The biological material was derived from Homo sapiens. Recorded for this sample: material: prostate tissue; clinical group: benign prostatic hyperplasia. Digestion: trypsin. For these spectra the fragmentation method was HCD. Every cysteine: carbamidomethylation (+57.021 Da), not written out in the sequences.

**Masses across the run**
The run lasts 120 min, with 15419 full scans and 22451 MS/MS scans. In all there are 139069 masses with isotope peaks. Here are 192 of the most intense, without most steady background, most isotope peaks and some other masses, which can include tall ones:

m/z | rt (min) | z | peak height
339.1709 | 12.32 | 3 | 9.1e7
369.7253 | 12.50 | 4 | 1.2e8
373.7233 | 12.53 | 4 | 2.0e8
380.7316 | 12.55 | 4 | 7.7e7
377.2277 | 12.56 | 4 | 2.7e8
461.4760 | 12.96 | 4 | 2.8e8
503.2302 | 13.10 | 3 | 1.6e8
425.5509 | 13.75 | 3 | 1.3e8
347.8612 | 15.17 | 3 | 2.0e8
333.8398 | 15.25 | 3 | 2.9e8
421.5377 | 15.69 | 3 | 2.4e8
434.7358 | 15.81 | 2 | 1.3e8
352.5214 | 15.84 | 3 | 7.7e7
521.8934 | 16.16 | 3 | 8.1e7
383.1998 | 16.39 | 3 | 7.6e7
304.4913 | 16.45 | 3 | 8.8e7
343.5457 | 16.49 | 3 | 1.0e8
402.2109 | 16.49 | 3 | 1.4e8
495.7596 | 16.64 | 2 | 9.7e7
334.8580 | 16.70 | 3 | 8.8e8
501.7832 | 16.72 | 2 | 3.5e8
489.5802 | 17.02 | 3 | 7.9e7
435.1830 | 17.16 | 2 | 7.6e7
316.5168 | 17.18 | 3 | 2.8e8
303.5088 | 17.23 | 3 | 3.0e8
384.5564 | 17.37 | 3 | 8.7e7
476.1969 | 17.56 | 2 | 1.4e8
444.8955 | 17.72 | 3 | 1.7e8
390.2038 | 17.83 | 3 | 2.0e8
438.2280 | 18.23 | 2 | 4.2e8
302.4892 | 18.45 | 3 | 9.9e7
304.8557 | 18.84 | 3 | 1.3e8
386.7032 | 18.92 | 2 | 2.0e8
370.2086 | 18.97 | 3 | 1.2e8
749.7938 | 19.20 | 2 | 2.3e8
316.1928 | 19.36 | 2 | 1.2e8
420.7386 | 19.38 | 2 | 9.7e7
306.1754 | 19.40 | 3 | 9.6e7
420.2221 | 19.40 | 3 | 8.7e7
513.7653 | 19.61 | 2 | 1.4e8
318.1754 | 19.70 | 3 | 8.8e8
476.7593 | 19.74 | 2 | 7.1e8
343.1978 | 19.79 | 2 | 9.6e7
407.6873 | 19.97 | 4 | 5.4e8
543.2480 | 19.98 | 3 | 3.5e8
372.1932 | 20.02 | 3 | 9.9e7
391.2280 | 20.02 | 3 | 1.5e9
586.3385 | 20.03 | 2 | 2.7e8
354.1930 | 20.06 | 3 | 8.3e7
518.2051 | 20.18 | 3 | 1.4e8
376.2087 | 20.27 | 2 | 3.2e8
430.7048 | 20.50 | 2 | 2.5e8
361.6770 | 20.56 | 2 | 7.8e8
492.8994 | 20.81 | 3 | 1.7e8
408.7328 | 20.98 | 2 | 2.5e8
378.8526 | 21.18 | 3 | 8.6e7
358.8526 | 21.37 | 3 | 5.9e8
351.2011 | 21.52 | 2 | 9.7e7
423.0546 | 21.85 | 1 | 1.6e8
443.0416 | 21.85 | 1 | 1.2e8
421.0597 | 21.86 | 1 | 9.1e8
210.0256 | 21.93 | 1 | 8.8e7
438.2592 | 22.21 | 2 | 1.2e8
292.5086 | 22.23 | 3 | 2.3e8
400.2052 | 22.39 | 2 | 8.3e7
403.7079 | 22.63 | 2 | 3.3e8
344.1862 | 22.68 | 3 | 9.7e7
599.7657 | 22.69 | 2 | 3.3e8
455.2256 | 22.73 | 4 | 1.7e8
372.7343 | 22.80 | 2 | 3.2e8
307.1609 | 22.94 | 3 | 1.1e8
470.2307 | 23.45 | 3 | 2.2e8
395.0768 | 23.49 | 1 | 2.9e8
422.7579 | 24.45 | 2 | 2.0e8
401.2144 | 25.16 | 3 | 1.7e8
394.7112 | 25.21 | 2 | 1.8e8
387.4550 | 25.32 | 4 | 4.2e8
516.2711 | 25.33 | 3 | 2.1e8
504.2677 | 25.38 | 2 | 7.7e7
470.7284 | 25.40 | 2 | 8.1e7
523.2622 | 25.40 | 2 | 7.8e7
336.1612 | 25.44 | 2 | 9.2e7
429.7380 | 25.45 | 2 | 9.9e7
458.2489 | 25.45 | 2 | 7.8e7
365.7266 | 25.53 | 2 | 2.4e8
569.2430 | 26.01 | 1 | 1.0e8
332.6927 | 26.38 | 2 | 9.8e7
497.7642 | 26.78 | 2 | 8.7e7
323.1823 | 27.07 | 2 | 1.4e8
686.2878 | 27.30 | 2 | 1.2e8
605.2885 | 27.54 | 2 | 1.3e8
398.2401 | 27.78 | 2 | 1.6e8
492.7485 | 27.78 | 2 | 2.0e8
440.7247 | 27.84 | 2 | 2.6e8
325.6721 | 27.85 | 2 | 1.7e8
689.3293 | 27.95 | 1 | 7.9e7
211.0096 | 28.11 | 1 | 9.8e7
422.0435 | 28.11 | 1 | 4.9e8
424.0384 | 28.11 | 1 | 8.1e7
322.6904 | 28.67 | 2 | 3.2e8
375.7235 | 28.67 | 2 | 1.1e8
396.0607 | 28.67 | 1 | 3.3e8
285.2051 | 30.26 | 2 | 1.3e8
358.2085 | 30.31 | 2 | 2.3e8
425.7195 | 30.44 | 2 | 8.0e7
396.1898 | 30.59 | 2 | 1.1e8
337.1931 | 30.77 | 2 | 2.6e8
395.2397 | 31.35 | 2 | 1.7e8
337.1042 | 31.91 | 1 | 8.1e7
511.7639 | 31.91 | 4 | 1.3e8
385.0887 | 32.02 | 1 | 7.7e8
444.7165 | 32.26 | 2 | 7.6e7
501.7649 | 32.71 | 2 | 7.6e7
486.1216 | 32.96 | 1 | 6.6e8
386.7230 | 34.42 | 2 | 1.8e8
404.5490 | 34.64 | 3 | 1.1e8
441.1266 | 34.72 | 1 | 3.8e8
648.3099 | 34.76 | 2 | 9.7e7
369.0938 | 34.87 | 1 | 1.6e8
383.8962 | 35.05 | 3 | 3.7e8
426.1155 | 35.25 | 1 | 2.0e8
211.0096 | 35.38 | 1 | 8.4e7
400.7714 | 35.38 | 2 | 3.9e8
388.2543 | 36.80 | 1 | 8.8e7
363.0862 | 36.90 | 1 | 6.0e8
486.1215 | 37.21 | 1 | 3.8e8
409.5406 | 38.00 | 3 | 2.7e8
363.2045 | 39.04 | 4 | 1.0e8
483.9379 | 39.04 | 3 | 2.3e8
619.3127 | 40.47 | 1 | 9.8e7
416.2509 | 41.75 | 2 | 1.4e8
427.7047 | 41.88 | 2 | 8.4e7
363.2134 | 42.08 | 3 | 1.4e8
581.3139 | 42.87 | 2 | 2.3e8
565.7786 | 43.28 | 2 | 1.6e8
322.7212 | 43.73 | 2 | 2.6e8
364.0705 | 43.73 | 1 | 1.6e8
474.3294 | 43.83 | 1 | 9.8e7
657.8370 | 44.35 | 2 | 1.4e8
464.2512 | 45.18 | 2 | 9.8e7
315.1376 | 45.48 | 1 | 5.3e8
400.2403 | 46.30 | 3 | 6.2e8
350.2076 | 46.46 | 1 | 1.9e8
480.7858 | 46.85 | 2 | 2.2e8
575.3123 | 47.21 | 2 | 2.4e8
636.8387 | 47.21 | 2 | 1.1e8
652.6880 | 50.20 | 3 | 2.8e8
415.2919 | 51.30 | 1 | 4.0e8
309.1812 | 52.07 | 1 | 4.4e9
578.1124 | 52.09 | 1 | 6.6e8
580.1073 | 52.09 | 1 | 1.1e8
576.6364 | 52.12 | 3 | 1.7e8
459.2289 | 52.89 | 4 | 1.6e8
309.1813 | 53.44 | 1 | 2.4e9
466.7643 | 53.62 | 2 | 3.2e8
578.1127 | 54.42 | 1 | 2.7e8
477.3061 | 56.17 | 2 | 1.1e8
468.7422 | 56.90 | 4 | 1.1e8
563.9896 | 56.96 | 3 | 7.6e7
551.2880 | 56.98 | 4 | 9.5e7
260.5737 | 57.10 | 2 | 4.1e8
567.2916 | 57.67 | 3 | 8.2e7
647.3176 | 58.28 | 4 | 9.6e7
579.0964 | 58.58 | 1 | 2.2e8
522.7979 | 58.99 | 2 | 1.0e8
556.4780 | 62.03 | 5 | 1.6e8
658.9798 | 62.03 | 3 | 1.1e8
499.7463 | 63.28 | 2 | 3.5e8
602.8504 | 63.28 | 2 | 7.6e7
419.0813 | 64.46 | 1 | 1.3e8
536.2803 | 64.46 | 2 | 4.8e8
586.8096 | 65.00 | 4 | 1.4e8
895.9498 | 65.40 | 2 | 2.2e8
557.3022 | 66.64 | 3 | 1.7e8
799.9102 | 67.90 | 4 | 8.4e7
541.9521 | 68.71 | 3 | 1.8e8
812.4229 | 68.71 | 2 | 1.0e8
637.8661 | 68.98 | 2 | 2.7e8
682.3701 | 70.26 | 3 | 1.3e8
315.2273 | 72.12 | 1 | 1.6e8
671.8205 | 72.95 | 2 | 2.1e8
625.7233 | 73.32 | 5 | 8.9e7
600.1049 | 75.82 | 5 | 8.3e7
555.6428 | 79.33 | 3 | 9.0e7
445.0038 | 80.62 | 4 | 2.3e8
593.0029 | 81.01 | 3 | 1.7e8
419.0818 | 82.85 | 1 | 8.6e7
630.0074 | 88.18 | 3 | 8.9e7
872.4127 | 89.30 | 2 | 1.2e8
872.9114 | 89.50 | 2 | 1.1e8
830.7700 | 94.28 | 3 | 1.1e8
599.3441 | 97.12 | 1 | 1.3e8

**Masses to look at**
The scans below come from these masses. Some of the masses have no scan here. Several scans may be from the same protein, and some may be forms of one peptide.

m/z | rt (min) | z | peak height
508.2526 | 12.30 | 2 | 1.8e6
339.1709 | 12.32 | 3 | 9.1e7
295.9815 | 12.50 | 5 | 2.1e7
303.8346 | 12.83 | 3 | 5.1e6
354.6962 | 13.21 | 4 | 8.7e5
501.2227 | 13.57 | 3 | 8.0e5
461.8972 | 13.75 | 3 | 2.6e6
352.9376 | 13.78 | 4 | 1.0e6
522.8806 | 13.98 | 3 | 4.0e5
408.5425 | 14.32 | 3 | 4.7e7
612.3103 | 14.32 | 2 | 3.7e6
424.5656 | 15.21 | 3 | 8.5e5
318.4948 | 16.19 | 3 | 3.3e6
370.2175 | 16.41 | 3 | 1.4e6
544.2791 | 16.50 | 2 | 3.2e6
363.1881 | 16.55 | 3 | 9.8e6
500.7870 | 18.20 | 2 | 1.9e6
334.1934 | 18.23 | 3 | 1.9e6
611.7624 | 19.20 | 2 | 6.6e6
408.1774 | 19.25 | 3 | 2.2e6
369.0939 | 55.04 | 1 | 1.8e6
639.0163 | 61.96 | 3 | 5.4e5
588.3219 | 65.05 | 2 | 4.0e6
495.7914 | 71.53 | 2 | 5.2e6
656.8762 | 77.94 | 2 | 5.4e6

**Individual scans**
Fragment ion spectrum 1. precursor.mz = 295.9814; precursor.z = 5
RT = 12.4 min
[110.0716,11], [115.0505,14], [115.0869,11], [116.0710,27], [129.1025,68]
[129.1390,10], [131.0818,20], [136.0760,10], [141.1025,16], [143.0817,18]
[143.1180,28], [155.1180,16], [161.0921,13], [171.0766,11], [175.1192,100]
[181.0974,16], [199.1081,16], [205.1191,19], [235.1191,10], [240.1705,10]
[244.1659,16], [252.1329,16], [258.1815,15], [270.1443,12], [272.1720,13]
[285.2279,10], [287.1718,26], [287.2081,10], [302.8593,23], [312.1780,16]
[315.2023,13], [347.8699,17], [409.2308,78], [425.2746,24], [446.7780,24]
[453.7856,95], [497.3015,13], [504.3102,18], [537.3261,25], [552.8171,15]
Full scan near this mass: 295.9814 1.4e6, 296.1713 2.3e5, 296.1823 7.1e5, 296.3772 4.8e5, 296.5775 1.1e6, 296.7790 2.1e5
Matches:
* KSAPATGGVK(me3)KPHR, probability 0.30
Annotated peaks:
[110.0716,11] = immonium H, [115.0505,14] = ?, [115.0869,11] = ?, [116.0710,27] = ?, [129.1025,68] = ?
[129.1390,10] = ?, [131.0818,20] = ?, [136.0760,10] = ?, [141.1025,16] = ?, [143.0817,18] = ?
[143.1180,28] = ?, [155.1180,16] = ?, [161.0921,13] = ?, [171.0766,11] = ?, [175.1192,100] = y_1
[181.0974,16] = ?, [199.1081,16] = b_2-NH3, [205.1191,19] = y_3²⁺, [235.1191,10] = ?, [240.1705,10] = ?
[244.1659,16] = ?, [252.1329,16] = ?, [258.1815,15] = ?, [270.1443,12] = b_3-NH3, [272.1720,13] = ?
[285.2279,10] = ?, [287.1718,26] = b_3, [287.2081,10] = ?, [302.8593,23] = ?, [312.1780,16] = y_2
[315.2023,13] = ?, [347.8699,17] = ?, [409.2308,78] = y_3, [425.2746,24] = ?, [446.7780,24] = ?
[453.7856,95] = ?, [497.3015,13] = ?, [504.3102,18] = ?, [537.3261,25] = y_4, [552.8171,15] = ?

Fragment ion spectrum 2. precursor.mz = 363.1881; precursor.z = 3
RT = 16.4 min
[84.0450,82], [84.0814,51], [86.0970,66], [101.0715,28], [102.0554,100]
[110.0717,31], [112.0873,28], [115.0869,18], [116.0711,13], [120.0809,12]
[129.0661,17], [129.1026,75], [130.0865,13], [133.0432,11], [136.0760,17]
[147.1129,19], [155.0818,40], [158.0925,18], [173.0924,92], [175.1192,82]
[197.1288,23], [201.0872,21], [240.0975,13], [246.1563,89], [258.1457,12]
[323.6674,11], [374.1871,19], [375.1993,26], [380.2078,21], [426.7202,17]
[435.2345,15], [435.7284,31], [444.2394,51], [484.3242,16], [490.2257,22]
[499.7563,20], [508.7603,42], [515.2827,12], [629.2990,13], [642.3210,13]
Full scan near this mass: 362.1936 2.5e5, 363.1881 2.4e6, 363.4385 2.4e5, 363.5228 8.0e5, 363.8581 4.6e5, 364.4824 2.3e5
Matches:
* AEQLRDEAR, probability 0.99
Annotated peaks:
[84.0450,82] = immonium E-H2O, [84.0814,51] = ?, [86.0970,66] = immonium L/I, [101.0715,28] = immonium Q, [102.0554,100] = immonium E
[110.0717,31] = ?, [112.0873,28] = immonium R-NH3, [115.0869,18] = ?, [116.0711,13] = ?, [120.0809,12] = ?
[129.0661,17] = ?, [129.1026,75] = ?, [130.0865,13] = ?, [133.0432,11] = ?, [136.0760,17] = ?
[147.1129,19] = ?, [155.0818,40] = ?, [158.0925,18] = y_1-NH3, [173.0924,92] = a_2, [175.1192,82] = y_1
[197.1288,23] = ?, [201.0872,21] = b_2, [240.0975,13] = ?, [246.1563,89] = y_2, [258.1457,12] = ?
[323.6674,11] = y_5²⁺, [374.1871,19] = ?, [375.1993,26] = y_3, [380.2078,21] = y_6²⁺, [426.7202,17] = ?
[435.2345,15] = y_7-H2O²⁺, [435.7284,31] = y_7-NH3²⁺, [444.2394,51] = y_7²⁺, [484.3242,16] = ?, [490.2257,22] = y_4
[499.7563,20] = y_8-H2O²⁺, [508.7603,42] = y_8²⁺, [515.2827,12] = ?, [629.2990,13] = y_5-NH3, [642.3210,13] = ?

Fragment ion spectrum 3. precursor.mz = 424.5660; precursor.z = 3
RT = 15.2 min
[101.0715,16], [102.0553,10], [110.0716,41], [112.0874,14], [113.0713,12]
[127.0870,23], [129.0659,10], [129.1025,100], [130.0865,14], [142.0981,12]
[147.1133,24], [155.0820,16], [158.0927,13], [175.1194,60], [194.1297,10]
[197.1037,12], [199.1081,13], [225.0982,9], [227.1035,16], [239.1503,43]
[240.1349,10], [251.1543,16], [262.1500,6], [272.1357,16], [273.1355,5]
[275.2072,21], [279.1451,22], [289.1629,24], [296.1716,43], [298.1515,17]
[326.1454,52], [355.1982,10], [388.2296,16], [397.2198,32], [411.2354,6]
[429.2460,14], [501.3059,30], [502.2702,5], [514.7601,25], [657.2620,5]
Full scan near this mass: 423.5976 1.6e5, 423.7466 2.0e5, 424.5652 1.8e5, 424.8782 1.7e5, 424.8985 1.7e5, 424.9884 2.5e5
Matches:
* KAQTLNNNVNR, probability 0.99
Annotated peaks:
[101.0715,16] = immonium Q, [102.0553,10] = ?, [110.0716,41] = ?, [112.0874,14] = immonium R-NH3, [113.0713,12] = ?
[127.0870,23] = ?, [129.0659,10] = ?, [129.1025,100] = ?, [130.0865,14] = ?, [142.0981,12] = ?
[147.1133,24] = ?, [155.0820,16] = ?, [158.0927,13] = y_1-NH3, [175.1194,60] = y_1, [194.1297,10] = ?
[197.1037,12] = ?, [199.1081,13] = ?, [225.0982,9] = ?, [227.1035,16] = ?, [239.1503,43] = ?
[240.1349,10] = ?, [251.1543,16] = ?, [262.1500,6] = ?, [272.1357,16] = y_2-NH3, [273.1355,5] = ?
[275.2072,21] = ?, [279.1451,22] = ?, [289.1629,24] = y_2, [296.1716,43] = ?, [298.1515,17] = ?
[326.1454,52] = ?, [355.1982,10] = ?, [388.2296,16] = y_3, [397.2198,32] = ?, [411.2354,6] = b_4-H2O
[429.2460,14] = b_4, [501.3059,30] = ?, [502.2702,5] = y_4, [514.7601,25] = ?, [657.2620,5] = ?

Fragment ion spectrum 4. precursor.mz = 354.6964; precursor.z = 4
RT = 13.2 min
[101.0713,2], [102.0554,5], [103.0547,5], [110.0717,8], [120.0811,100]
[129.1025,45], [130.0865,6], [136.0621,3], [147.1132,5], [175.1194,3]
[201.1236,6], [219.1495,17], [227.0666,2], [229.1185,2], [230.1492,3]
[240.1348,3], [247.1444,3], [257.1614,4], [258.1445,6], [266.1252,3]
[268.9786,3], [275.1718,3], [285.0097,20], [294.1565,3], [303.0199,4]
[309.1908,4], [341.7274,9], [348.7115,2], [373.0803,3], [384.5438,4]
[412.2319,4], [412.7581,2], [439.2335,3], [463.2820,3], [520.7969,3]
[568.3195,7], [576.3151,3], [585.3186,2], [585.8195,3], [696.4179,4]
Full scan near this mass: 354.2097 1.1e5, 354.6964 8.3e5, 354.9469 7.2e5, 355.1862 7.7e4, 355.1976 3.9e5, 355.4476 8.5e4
Matches:
* FVEDTKKGVHQK, probability 0.99
Annotated peaks:
[101.0713,2] = immonium Q, [102.0554,5] = immonium E, [103.0547,5] = ?, [110.0717,8] = immonium H, [120.0811,100] = immonium F
[129.1025,45] = y_1-H2O, [130.0865,6] = y_1-NH3, [136.0621,3] = ?, [147.1132,5] = y_1, [175.1194,3] = ?
[201.1236,6] = int(VE-CO), [219.1495,17] = a_2, [227.0666,2] = ?, [229.1185,2] = int(VE), [230.1492,3] = int(TK)
[240.1348,3] = ?, [247.1444,3] = b_2, [257.1614,4] = y_2-H2O, [258.1445,6] = y_2-NH3, [266.1252,3] = int(HQ)
[268.9786,3] = ?, [275.1718,3] = y_2, [285.0097,20] = ?, [294.1565,3] = int(GVH), [303.0199,4] = ?
[309.1908,4] = y_8³⁺, [341.7274,9] = ?, [348.7115,2] = y_6²⁺, [373.0803,3] = ?, [384.5438,4] = ?
[412.2319,4] = y_3, [412.7581,2] = y_7²⁺, [439.2335,3] = ?, [463.2820,3] = y_8²⁺, [520.7969,3] = y_9²⁺
[568.3195,7] = y_5, [576.3151,3] = y_10-H2O²⁺, [585.3186,2] = y_10²⁺, [585.8195,3] = y_10²⁺ iso1, [696.4179,4] = y_6

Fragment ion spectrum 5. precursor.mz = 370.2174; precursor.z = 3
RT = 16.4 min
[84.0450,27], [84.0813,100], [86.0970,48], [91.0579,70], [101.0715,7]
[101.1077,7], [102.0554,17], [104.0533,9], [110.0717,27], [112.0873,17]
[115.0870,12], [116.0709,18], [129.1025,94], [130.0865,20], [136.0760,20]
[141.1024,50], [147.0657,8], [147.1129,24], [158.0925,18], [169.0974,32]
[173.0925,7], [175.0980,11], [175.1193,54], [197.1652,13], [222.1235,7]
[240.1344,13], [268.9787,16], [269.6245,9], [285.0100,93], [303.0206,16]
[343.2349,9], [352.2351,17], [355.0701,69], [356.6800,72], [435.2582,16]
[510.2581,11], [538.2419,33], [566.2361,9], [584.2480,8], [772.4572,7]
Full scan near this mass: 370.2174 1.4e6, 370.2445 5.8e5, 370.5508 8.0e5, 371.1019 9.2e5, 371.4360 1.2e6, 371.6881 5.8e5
Matches:
* APAPAEKTPVK, probability 0.90
Annotated peaks:
[84.0450,27] = immonium E-H2O, [84.0813,100] = immonium K-NH3, [86.0970,48] = ?, [91.0579,70] = ?, [101.0715,7] = ?
[101.1077,7] = immonium K, [102.0554,17] = immonium E, [104.0533,9] = ?, [110.0717,27] = ?, [112.0873,17] = ?
[115.0870,12] = ?, [116.0709,18] = ?, [129.1025,94] = y_1-H2O, [130.0865,20] = y_1-NH3, [136.0760,20] = ?
[141.1024,50] = a_2, [147.0657,8] = ?, [147.1129,24] = y_1, [158.0925,18] = ?, [169.0974,32] = b_2
[173.0925,7] = ?, [175.0980,11] = ?, [175.1193,54] = ?, [197.1652,13] = ?, [222.1235,7] = b_3-H2O
[240.1344,13] = b_3, [268.9787,16] = ?, [269.6245,9] = ?, [285.0100,93] = ?, [303.0206,16] = ?
[343.2349,9] = y_3, [352.2351,17] = ?, [355.0701,69] = ?, [356.6800,72] = ?, [435.2582,16] = y_8²⁺
[510.2581,11] = ?, [538.2419,33] = ?, [566.2361,9] = ?, [584.2480,8] = ?, [772.4572,7] = y_7

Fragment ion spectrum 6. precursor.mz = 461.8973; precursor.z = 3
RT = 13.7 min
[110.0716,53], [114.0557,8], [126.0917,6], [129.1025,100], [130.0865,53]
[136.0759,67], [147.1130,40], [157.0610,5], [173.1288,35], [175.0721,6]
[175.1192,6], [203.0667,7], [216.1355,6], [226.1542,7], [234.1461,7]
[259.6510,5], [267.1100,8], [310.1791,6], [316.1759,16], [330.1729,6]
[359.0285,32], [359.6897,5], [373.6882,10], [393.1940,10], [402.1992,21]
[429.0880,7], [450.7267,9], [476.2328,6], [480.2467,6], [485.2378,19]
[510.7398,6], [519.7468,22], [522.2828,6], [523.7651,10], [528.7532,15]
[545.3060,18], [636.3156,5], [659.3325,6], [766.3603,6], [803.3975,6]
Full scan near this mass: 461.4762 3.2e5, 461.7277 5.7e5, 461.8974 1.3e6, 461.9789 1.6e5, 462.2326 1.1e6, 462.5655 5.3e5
Matches:
* LNNSVFQWYGR, probability 0.50
Annotated peaks:
[110.0716,53] = ?, [114.0557,8] = ?, [126.0917,6] = ?, [129.1025,100] = ?, [130.0865,53] = ?
[136.0759,67] = immonium Y, [147.1130,40] = ?, [157.0610,5] = ?, [173.1288,35] = ?, [175.0721,6] = ?
[175.1192,6] = y_1, [203.0667,7] = ?, [216.1355,6] = ?, [226.1542,7] = ?, [234.1461,7] = ?
[259.6510,5] = ?, [267.1100,8] = ?, [310.1791,6] = ?, [316.1759,16] = ?, [330.1729,6] = ?
[359.0285,32] = ?, [359.6897,5] = ?, [373.6882,10] = ?, [393.1940,10] = ?, [402.1992,21] = ?
[429.0880,7] = ?, [450.7267,9] = ?, [476.2328,6] = ?, [480.2467,6] = ?, [485.2378,19] = ?
[510.7398,6] = ?, [519.7468,22] = ?, [522.2828,6] = ?, [523.7651,10] = ?, [528.7532,15] = ?
[545.3060,18] = ?, [636.3156,5] = ?, [659.3325,6] = ?, [766.3603,6] = ?, [803.3975,6] = b_7

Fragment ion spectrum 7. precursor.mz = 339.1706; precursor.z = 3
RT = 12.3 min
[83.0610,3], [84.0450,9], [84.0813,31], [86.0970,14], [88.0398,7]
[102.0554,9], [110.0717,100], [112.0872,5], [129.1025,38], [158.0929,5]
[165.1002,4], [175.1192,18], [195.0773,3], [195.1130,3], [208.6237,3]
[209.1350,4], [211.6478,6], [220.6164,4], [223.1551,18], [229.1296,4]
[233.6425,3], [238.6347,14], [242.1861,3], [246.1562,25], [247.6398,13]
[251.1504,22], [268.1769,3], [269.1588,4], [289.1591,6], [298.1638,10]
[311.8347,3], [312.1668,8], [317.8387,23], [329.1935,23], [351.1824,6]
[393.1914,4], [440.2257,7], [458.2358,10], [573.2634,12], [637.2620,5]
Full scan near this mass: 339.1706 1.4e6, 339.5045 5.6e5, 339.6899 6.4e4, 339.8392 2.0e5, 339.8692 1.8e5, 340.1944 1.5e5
Matches:
* HLKDEM(ox)AR, probability 0.99
Annotated peaks:
[83.0610,3] = ?, [84.0450,9] = immonium E-H2O, [84.0813,31] = immonium K-NH3, [86.0970,14] = immonium L/I, [88.0398,7] = immonium D
[102.0554,9] = immonium E, [110.0717,100] = immonium H, [112.0872,5] = immonium R-NH3, [129.1025,38] = ?, [158.0929,5] = y_1-NH3
[165.1002,4] = ?, [175.1192,18] = y_1, [195.0773,3] = ?, [195.1130,3] = ?, [208.6237,3] = ?
[209.1350,4] = ?, [211.6478,6] = ?, [220.6164,4] = ?, [223.1551,18] = a_2, [229.1296,4] = y_2-NH3
[233.6425,3] = ?, [238.6347,14] = b_4-H2O²⁺, [242.1861,3] = int(LK), [246.1562,25] = y_2, [247.6398,13] = b_4²⁺
[251.1504,22] = b_2, [268.1769,3] = ?, [269.1588,4] = ?, [289.1591,6] = ?, [298.1638,10] = ?
[311.8347,3] = ?, [312.1668,8] = ?, [317.8387,23] = p-CH4SO³⁺, [329.1935,23] = y_3-CH4SO, [351.1824,6] = ?
[393.1914,4] = y_3, [440.2257,7] = ?, [458.2358,10] = y_4-CH4SO, [573.2634,12] = y_5-CH4SO, [637.2620,5] = y_5

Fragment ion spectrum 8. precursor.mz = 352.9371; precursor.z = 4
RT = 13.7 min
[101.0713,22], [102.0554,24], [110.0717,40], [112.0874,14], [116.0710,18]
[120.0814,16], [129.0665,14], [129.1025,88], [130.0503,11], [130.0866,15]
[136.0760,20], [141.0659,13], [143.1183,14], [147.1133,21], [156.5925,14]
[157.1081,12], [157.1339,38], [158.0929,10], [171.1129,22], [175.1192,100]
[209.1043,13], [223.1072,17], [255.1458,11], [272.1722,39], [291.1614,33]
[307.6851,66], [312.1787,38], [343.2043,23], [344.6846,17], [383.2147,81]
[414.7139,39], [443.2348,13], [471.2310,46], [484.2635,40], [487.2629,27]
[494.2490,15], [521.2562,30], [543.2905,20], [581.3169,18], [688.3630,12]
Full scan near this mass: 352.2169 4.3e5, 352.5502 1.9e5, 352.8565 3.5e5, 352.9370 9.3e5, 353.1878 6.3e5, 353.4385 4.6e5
Matches:
* RKEEVADPTAHR, probability 0.99
Annotated peaks:
[101.0713,22] = ?, [102.0554,24] = immonium E, [110.0717,40] = immonium H, [112.0874,14] = immonium R-NH3, [116.0710,18] = ?
[120.0814,16] = ?, [129.0665,14] = ?, [129.1025,88] = ?, [130.0503,11] = ?, [130.0866,15] = ?
[136.0760,20] = ?, [141.0659,13] = ?, [143.1183,14] = ?, [147.1133,21] = ?, [156.5925,14] = y_2²⁺
[157.1081,12] = y_1-H2O, [157.1339,38] = ?, [158.0929,10] = y_1-NH3, [171.1129,22] = ?, [175.1192,100] = y_1
[209.1043,13] = ?, [223.1072,17] = ?, [255.1458,11] = ?, [272.1722,39] = ?, [291.1614,33] = y_5²⁺
[307.6851,66] = ?, [312.1787,38] = y_2, [343.2043,23] = ?, [344.6846,17] = ?, [383.2147,81] = y_3
[414.7139,39] = b_7²⁺, [443.2348,13] = ?, [471.2310,46] = ?, [484.2635,40] = y_4, [487.2629,27] = ?
[494.2490,15] = ?, [521.2562,30] = ?, [543.2905,20] = b_4, [581.3169,18] = y_5, [688.3630,12] = ?

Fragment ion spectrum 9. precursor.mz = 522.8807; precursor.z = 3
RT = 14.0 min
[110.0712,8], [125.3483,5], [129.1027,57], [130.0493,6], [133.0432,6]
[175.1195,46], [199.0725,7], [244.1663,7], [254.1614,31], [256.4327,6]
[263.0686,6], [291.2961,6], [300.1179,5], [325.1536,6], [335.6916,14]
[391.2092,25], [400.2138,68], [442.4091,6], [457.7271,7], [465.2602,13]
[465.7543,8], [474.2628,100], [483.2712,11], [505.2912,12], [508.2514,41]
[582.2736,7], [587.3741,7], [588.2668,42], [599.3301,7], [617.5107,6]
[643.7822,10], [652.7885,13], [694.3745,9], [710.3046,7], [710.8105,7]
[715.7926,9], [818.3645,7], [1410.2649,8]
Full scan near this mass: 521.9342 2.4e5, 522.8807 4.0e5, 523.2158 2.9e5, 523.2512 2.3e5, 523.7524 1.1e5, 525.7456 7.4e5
Matches:
* M(ox)DECTDEGGRPQR, probability 0.99
Annotated peaks:
[110.0712,8] = ?, [125.3483,5] = ?, [129.1027,57] = ?, [130.0493,6] = ?, [133.0432,6] = immonium C(cam)
[175.1195,46] = y_1, [199.0725,7] = b_2-CH4SO, [244.1663,7] = ?, [254.1614,31] = int(RP), [256.4327,6] = ?
[263.0686,6] = b_2, [291.2961,6] = ?, [300.1179,5] = ?, [325.1536,6] = ?, [335.6916,14] = y_6²⁺
[391.2092,25] = y_7-H2O²⁺, [400.2138,68] = y_7²⁺, [442.4091,6] = ?, [457.7271,7] = y_8²⁺, [465.2602,13] = ?
[465.7543,8] = ?, [474.2628,100] = ?, [483.2712,11] = ?, [505.2912,12] = ?, [508.2514,41] = y_9²⁺
[582.2736,7] = ?, [587.3741,7] = ?, [588.2668,42] = y_10²⁺, [599.3301,7] = ?, [617.5107,6] = ?
[643.7822,10] = y_11-H2O²⁺, [652.7885,13] = y_11²⁺, [694.3745,9] = ?, [710.3046,7] = y_12²⁺, [710.8105,7] = y_12²⁺ iso1
[715.7926,9] = ?, [818.3645,7] = ?, [1410.2649,8] = ?

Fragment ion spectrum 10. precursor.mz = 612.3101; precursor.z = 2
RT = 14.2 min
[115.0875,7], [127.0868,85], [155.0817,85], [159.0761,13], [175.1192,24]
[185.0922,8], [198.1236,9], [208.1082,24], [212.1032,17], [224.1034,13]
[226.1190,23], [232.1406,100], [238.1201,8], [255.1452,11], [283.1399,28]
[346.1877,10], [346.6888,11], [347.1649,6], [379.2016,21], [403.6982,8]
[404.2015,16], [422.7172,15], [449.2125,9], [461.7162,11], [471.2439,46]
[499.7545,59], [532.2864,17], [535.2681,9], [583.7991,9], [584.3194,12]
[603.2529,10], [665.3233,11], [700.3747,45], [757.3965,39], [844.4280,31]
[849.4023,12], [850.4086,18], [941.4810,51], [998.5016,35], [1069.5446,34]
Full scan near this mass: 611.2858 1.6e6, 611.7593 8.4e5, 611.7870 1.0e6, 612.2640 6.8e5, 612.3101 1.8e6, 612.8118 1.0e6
Matches:
* GPAGPSGPAGKDGR, probability 0.99
Annotated peaks:
[115.0875,7] = ?, [127.0868,85] = a_2, [155.0817,85] = b_2, [159.0761,13] = ?, [175.1192,24] = y_1
[185.0922,8] = int(PS), [198.1236,9] = a_3, [208.1082,24] = b_3-H2O, [212.1032,17] = ?, [224.1034,13] = ?
[226.1190,23] = b_3, [232.1406,100] = y_2, [238.1201,8] = ?, [255.1452,11] = a_4, [283.1399,28] = b_4
[346.1877,10] = ?, [346.6888,11] = ?, [347.1649,6] = y_3, [379.2016,21] = y_8²⁺, [403.6982,8] = ?
[404.2015,16] = ?, [422.7172,15] = y_9²⁺, [449.2125,9] = b_6-H2O, [461.7162,11] = ?, [471.2439,46] = y_10²⁺
[499.7545,59] = y_11²⁺, [532.2864,17] = y_5, [535.2681,9] = y_12²⁺, [583.7991,9] = y_13²⁺, [584.3194,12] = ?
[603.2529,10] = ?, [665.3233,11] = ?, [700.3747,45] = y_7, [757.3965,39] = y_8, [844.4280,31] = y_9
[849.4023,12] = ?, [850.4086,18] = ?, [941.4810,51] = y_10, [998.5016,35] = y_11, [1069.5446,34] = y_12

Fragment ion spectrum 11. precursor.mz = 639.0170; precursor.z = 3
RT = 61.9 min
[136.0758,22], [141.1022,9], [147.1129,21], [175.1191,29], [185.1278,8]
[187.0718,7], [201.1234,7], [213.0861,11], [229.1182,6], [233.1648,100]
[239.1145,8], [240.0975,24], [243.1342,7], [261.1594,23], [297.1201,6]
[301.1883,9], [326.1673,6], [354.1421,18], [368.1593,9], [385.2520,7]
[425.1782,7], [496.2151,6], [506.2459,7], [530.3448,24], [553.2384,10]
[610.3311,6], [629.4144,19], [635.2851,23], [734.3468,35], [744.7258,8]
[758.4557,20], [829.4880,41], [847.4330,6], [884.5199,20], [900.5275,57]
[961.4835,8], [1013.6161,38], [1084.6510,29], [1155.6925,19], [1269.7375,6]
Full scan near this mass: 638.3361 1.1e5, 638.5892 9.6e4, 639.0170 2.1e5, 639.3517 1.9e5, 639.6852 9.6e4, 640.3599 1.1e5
Matches:
* FLEQQNAALAAEVNRLK, probability 0.99
Annotated peaks:
[136.0758,22] = ?, [141.1022,9] = ?, [147.1129,21] = y_1, [175.1191,29] = ?, [185.1278,8] = int(AL)
[187.0718,7] = ?, [201.1234,7] = int(EV-CO), [213.0861,11] = ?, [229.1182,6] = int(EV), [233.1648,100] = a_2
[239.1145,8] = ?, [240.0975,24] = ?, [243.1342,7] = int(LE), [261.1594,23] = b_2, [297.1201,6] = ?
[301.1883,9] = ?, [326.1673,6] = ?, [354.1421,18] = ?, [368.1593,9] = ?, [385.2520,7] = ?
[425.1782,7] = ?, [496.2151,6] = ?, [506.2459,7] = ?, [530.3448,24] = y_4, [553.2384,10] = ?
[610.3311,6] = ?, [629.4144,19] = y_5, [635.2851,23] = ?, [734.3468,35] = ?, [744.7258,8] = ?
[758.4557,20] = y_6, [829.4880,41] = y_7, [847.4330,6] = ?, [884.5199,20] = ?, [900.5275,57] = y_8
[961.4835,8] = ?, [1013.6161,38] = y_9, [1084.6510,29] = y_10, [1155.6925,19] = y_11, [1269.7375,6] = y_12

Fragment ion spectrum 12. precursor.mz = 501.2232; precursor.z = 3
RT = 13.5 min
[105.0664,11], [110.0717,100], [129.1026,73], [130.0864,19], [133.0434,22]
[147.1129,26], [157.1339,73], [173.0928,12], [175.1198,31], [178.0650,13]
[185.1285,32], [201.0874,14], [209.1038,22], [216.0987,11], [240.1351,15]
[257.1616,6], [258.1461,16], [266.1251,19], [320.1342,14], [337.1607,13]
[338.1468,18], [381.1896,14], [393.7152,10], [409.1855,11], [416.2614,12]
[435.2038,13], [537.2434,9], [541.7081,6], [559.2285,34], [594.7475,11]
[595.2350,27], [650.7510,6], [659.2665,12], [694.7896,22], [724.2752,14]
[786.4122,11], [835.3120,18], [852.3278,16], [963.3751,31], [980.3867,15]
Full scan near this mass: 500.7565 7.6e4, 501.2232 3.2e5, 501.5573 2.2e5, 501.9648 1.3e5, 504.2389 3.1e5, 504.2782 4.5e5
Matches:
* LAEAHQQECCQK, probability 0.99
Annotated peaks:
[105.0664,11] = ?, [110.0717,100] = immonium H, [129.1026,73] = y_1-H2O, [130.0864,19] = y_1-NH3, [133.0434,22] = immonium C(cam)
[147.1129,26] = y_1, [157.1339,73] = a_2, [173.0928,12] = int(AE-CO), [175.1198,31] = ?, [178.0650,13] = ?
[185.1285,32] = b_2, [201.0874,14] = int(AE), [209.1038,22] = int(AH), [216.0987,11] = ?, [240.1351,15] = ?
[257.1616,6] = y_2-H2O, [258.1461,16] = y_2-NH3, [266.1251,19] = int(HQ), [320.1342,14] = int(EAH-H2O), [337.1607,13] = int(AHQ)
[338.1468,18] = int(EAH), [381.1896,14] = b_7-NH3²⁺, [393.7152,10] = ?, [409.1855,11] = int(AEAH), [416.2614,12] = ?
[435.2038,13] = y_3, [537.2434,9] = ?, [541.7081,6] = ?, [559.2285,34] = y_8²⁺, [594.7475,11] = y_9²⁺
[595.2350,27] = y_4, [650.7510,6] = y_10-NH3²⁺, [659.2665,12] = y_10²⁺, [694.7896,22] = y_11²⁺, [724.2752,14] = y_5
[786.4122,11] = ?, [835.3120,18] = y_6-NH3, [852.3278,16] = y_6, [963.3751,31] = y_7-NH3, [980.3867,15] = y_7

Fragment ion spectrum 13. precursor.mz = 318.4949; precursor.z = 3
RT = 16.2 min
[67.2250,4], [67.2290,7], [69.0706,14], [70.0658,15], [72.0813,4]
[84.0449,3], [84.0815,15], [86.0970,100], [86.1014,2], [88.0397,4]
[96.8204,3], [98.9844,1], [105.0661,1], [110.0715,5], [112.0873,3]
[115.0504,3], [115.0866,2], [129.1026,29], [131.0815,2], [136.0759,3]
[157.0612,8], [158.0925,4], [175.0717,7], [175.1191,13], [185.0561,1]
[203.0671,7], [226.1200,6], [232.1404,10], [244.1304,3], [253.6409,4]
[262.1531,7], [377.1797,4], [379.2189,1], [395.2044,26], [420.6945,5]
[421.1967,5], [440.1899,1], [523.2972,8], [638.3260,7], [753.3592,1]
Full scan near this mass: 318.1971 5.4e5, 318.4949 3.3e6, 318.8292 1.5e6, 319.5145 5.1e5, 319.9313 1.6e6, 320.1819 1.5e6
Matches:
* ISDDKYGR, probability 0.99
Annotated peaks:
[67.2250,4] = ?, [67.2290,7] = ?, [69.0706,14] = ?, [70.0658,15] = ?, [72.0813,4] = ?
[84.0449,3] = ?, [84.0815,15] = immonium K-NH3, [86.0970,100] = immonium L/I, [86.1014,2] = ?, [88.0397,4] = immonium D
[96.8204,3] = ?, [98.9844,1] = ?, [105.0661,1] = ?, [110.0715,5] = ?, [112.0873,3] = immonium R-NH3
[115.0504,3] = ?, [115.0866,2] = ?, [129.1026,29] = ?, [131.0815,2] = ?, [136.0759,3] = immonium Y
[157.0612,8] = ?, [158.0925,4] = y_1-NH3, [175.0717,7] = int(SD-CO), [175.1191,13] = y_1, [185.0561,1] = int(SD-H2O)
[203.0671,7] = int(SD), [226.1200,6] = ?, [232.1404,10] = y_2, [244.1304,3] = int(DK), [253.6409,4] = y_4-NH3²⁺
[262.1531,7] = y_4²⁺, [377.1797,4] = y_6²⁺, [379.2189,1] = ?, [395.2044,26] = y_3, [420.6945,5] = y_7²⁺
[421.1967,5] = ?, [440.1899,1] = ?, [523.2972,8] = y_4, [638.3260,7] = y_5, [753.3592,1] = y_6

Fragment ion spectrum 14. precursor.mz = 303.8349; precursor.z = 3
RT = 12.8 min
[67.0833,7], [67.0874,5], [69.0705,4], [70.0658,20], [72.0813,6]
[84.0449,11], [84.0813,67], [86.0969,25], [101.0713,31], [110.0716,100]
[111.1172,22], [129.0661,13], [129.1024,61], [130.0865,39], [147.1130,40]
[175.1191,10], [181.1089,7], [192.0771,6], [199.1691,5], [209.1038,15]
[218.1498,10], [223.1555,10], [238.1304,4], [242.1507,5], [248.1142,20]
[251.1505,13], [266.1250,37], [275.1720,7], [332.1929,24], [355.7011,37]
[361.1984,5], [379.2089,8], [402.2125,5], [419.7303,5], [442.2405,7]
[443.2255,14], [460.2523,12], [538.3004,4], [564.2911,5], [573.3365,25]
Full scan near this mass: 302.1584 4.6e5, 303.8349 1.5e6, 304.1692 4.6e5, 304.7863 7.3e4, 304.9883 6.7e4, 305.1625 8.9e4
Matches:
* AGAHLQGGAK, probability 0.99
Annotated peaks:
[67.0833,7] = ?, [67.0874,5] = ?, [69.0705,4] = ?, [70.0658,20] = ?, [72.0813,6] = ?
[84.0449,11] = immonium Q-NH3, [84.0813,67] = immonium K-NH3, [86.0969,25] = immonium L/I, [101.0713,31] = a_2, [110.0716,100] = immonium H
[111.1172,22] = ?, [129.0661,13] = b_2, [129.1024,61] = y_1-H2O, [130.0865,39] = y_1-NH3, [147.1130,40] = y_1
[175.1191,10] = ?, [181.1089,7] = int(AH-CO), [192.0771,6] = ?, [199.1691,5] = ?, [209.1038,15] = int(AH)
[218.1498,10] = y_2, [223.1555,10] = int(HL-CO), [238.1304,4] = ?, [242.1507,5] = int(LQ), [248.1142,20] = ?
[251.1505,13] = int(HL), [266.1250,37] = int(GAH), [275.1720,7] = y_3, [332.1929,24] = y_4, [355.7011,37] = y_7²⁺
[361.1984,5] = ?, [379.2089,8] = int(HLQ), [402.2125,5] = ?, [419.7303,5] = y_9²⁺, [442.2405,7] = ?
[443.2255,14] = y_5-NH3, [460.2523,12] = y_5, [538.3004,4] = ?, [564.2911,5] = ?, [573.3365,25] = y_6

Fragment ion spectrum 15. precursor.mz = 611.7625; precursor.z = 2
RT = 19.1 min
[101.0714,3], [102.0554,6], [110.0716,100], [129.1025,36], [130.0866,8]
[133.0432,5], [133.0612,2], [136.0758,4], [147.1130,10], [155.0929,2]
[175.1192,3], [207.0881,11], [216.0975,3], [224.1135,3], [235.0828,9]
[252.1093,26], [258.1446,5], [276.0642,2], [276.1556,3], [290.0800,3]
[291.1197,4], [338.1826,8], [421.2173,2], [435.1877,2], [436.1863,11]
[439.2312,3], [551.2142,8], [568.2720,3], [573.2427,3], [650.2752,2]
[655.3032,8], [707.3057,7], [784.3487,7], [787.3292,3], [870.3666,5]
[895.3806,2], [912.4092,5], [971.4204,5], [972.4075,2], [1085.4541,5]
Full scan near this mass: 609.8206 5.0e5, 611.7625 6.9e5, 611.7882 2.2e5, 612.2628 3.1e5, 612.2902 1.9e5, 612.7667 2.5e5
Matches:
* HNTYGVDCEK, probability 0.99
Annotated peaks:
[101.0714,3] = ?, [102.0554,6] = immonium E, [110.0716,100] = immonium H, [129.1025,36] = y_1-H2O, [130.0866,8] = y_1-NH3
[133.0432,5] = immonium C(cam), [133.0612,2] = ?, [136.0758,4] = immonium Y, [147.1130,10] = y_1, [155.0929,2] = ?
[175.1192,3] = ?, [207.0881,11] = ?, [216.0975,3] = int(NT), [224.1135,3] = a_2, [235.0828,9] = b_2-NH3
[252.1093,26] = b_2, [258.1446,5] = y_2-H2O, [276.0642,2] = int(DC), [276.1556,3] = y_2, [290.0800,3] = int(CE)
[291.1197,4] = ?, [338.1826,8] = ?, [421.2173,2] = ?, [435.1877,2] = int(YGVD), [436.1863,11] = y_3
[439.2312,3] = ?, [551.2142,8] = y_4, [568.2720,3] = ?, [573.2427,3] = b_5, [650.2752,2] = ?
[655.3032,8] = ?, [707.3057,7] = y_6, [784.3487,7] = ?, [787.3292,3] = ?, [870.3666,5] = y_7
[895.3806,2] = ?, [912.4092,5] = ?, [971.4204,5] = y_8, [972.4075,2] = ?, [1085.4541,5] = y_9

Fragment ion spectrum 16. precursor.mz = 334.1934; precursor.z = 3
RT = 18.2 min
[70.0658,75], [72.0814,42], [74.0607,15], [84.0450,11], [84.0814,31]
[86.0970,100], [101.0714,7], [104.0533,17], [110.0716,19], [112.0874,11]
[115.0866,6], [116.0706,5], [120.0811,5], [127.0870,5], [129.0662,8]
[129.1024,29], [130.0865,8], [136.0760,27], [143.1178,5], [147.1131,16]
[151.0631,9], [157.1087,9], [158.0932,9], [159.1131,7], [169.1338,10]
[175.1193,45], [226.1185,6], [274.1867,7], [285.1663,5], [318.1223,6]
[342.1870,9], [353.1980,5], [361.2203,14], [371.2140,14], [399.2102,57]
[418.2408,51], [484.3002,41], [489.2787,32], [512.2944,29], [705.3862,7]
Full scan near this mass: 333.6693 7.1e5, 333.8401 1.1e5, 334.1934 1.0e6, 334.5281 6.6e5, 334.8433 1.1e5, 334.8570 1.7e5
Matches:
* RQGGLAGSVR, probability 0.99
Annotated peaks:
[70.0658,75] = ?, [72.0814,42] = immonium V, [74.0607,15] = ?, [84.0450,11] = immonium Q-NH3, [84.0814,31] = ?
[86.0970,100] = immonium L/I, [101.0714,7] = immonium Q, [104.0533,17] = ?, [110.0716,19] = ?, [112.0874,11] = immonium R-NH3
[115.0866,6] = ?, [116.0706,5] = ?, [120.0811,5] = ?, [127.0870,5] = ?, [129.0662,8] = int(AG)
[129.1024,29] = ?, [130.0865,8] = ?, [136.0760,27] = ?, [143.1178,5] = ?, [147.1131,16] = ?
[151.0631,9] = ?, [157.1087,9] = y_1-H2O, [158.0932,9] = y_1-NH3, [159.1131,7] = ?, [169.1338,10] = ?
[175.1193,45] = y_1, [226.1185,6] = ?, [274.1867,7] = y_2, [285.1663,5] = b_2, [318.1223,6] = ?
[342.1870,9] = b_3, [353.1980,5] = ?, [361.2203,14] = y_3, [371.2140,14] = a_4, [399.2102,57] = b_4
[418.2408,51] = y_4, [484.3002,41] = a_5, [489.2787,32] = y_5, [512.2944,29] = b_5, [705.3862,7] = ?

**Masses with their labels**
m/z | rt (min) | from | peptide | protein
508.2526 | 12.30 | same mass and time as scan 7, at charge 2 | HLKDEM(ox)AR | DES
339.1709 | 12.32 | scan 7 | HLKDEM(ox)AR | DES
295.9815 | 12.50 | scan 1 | KSAPATGGVK(me3)KPHR (only a guess) | H3C15 (or a close relative), if the peptide is right
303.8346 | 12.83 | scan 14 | AGAHLQGGAK | GAPDH
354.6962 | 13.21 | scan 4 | FVEDTKKGVHQK | CBR1
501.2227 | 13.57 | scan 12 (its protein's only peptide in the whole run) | LAEAHQQECCQK | SNX5 (rests on one peptide)
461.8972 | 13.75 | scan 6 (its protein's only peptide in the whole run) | LNNSVFQWYGR (uncertain) | DNAH7, if the peptide is right (rests on one peptide)
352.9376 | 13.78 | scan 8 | RKEEVADPTAHR | KANK2
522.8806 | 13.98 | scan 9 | M(ox)DECTDEGGRPQR | LAMC1
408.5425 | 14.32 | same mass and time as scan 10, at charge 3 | GPAGPSGPAGKDGR | COL1A2
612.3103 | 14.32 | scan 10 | GPAGPSGPAGKDGR | COL1A2
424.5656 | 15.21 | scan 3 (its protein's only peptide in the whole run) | KAQTLNNNVNR | LAMA3 (rests on one peptide)
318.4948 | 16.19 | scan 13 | ISDDKYGR | ARCN1
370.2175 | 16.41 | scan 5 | APAPAEKTPVK | H1-4
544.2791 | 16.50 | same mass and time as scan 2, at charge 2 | AEQLRDEAR | LAMB2
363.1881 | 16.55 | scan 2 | AEQLRDEAR | LAMB2
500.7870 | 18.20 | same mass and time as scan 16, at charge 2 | RQGGLAGSVR | CAVIN3
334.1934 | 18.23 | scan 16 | RQGGLAGSVR | CAVIN3
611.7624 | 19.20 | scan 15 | HNTYGVDCEK | LAMC1
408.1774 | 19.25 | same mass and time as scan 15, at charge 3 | HNTYGVDCEK | LAMC1
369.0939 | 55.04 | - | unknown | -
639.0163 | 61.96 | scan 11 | FLEQQNAALAAEVNRLK | DES
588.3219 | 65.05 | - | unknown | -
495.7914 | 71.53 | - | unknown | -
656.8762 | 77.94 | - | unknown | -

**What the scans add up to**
- Scans 7 and 11: 2 peptides of Desmin (DES, P17661). These scans cover residues 128-144 and 376-383 of its 470 residues.
- Scans 9 and 15: 2 peptides of Laminin subunit gamma-1 (LAMC1, P11047). These scans cover residues 37-49 and 309-318 of its 1609 residues.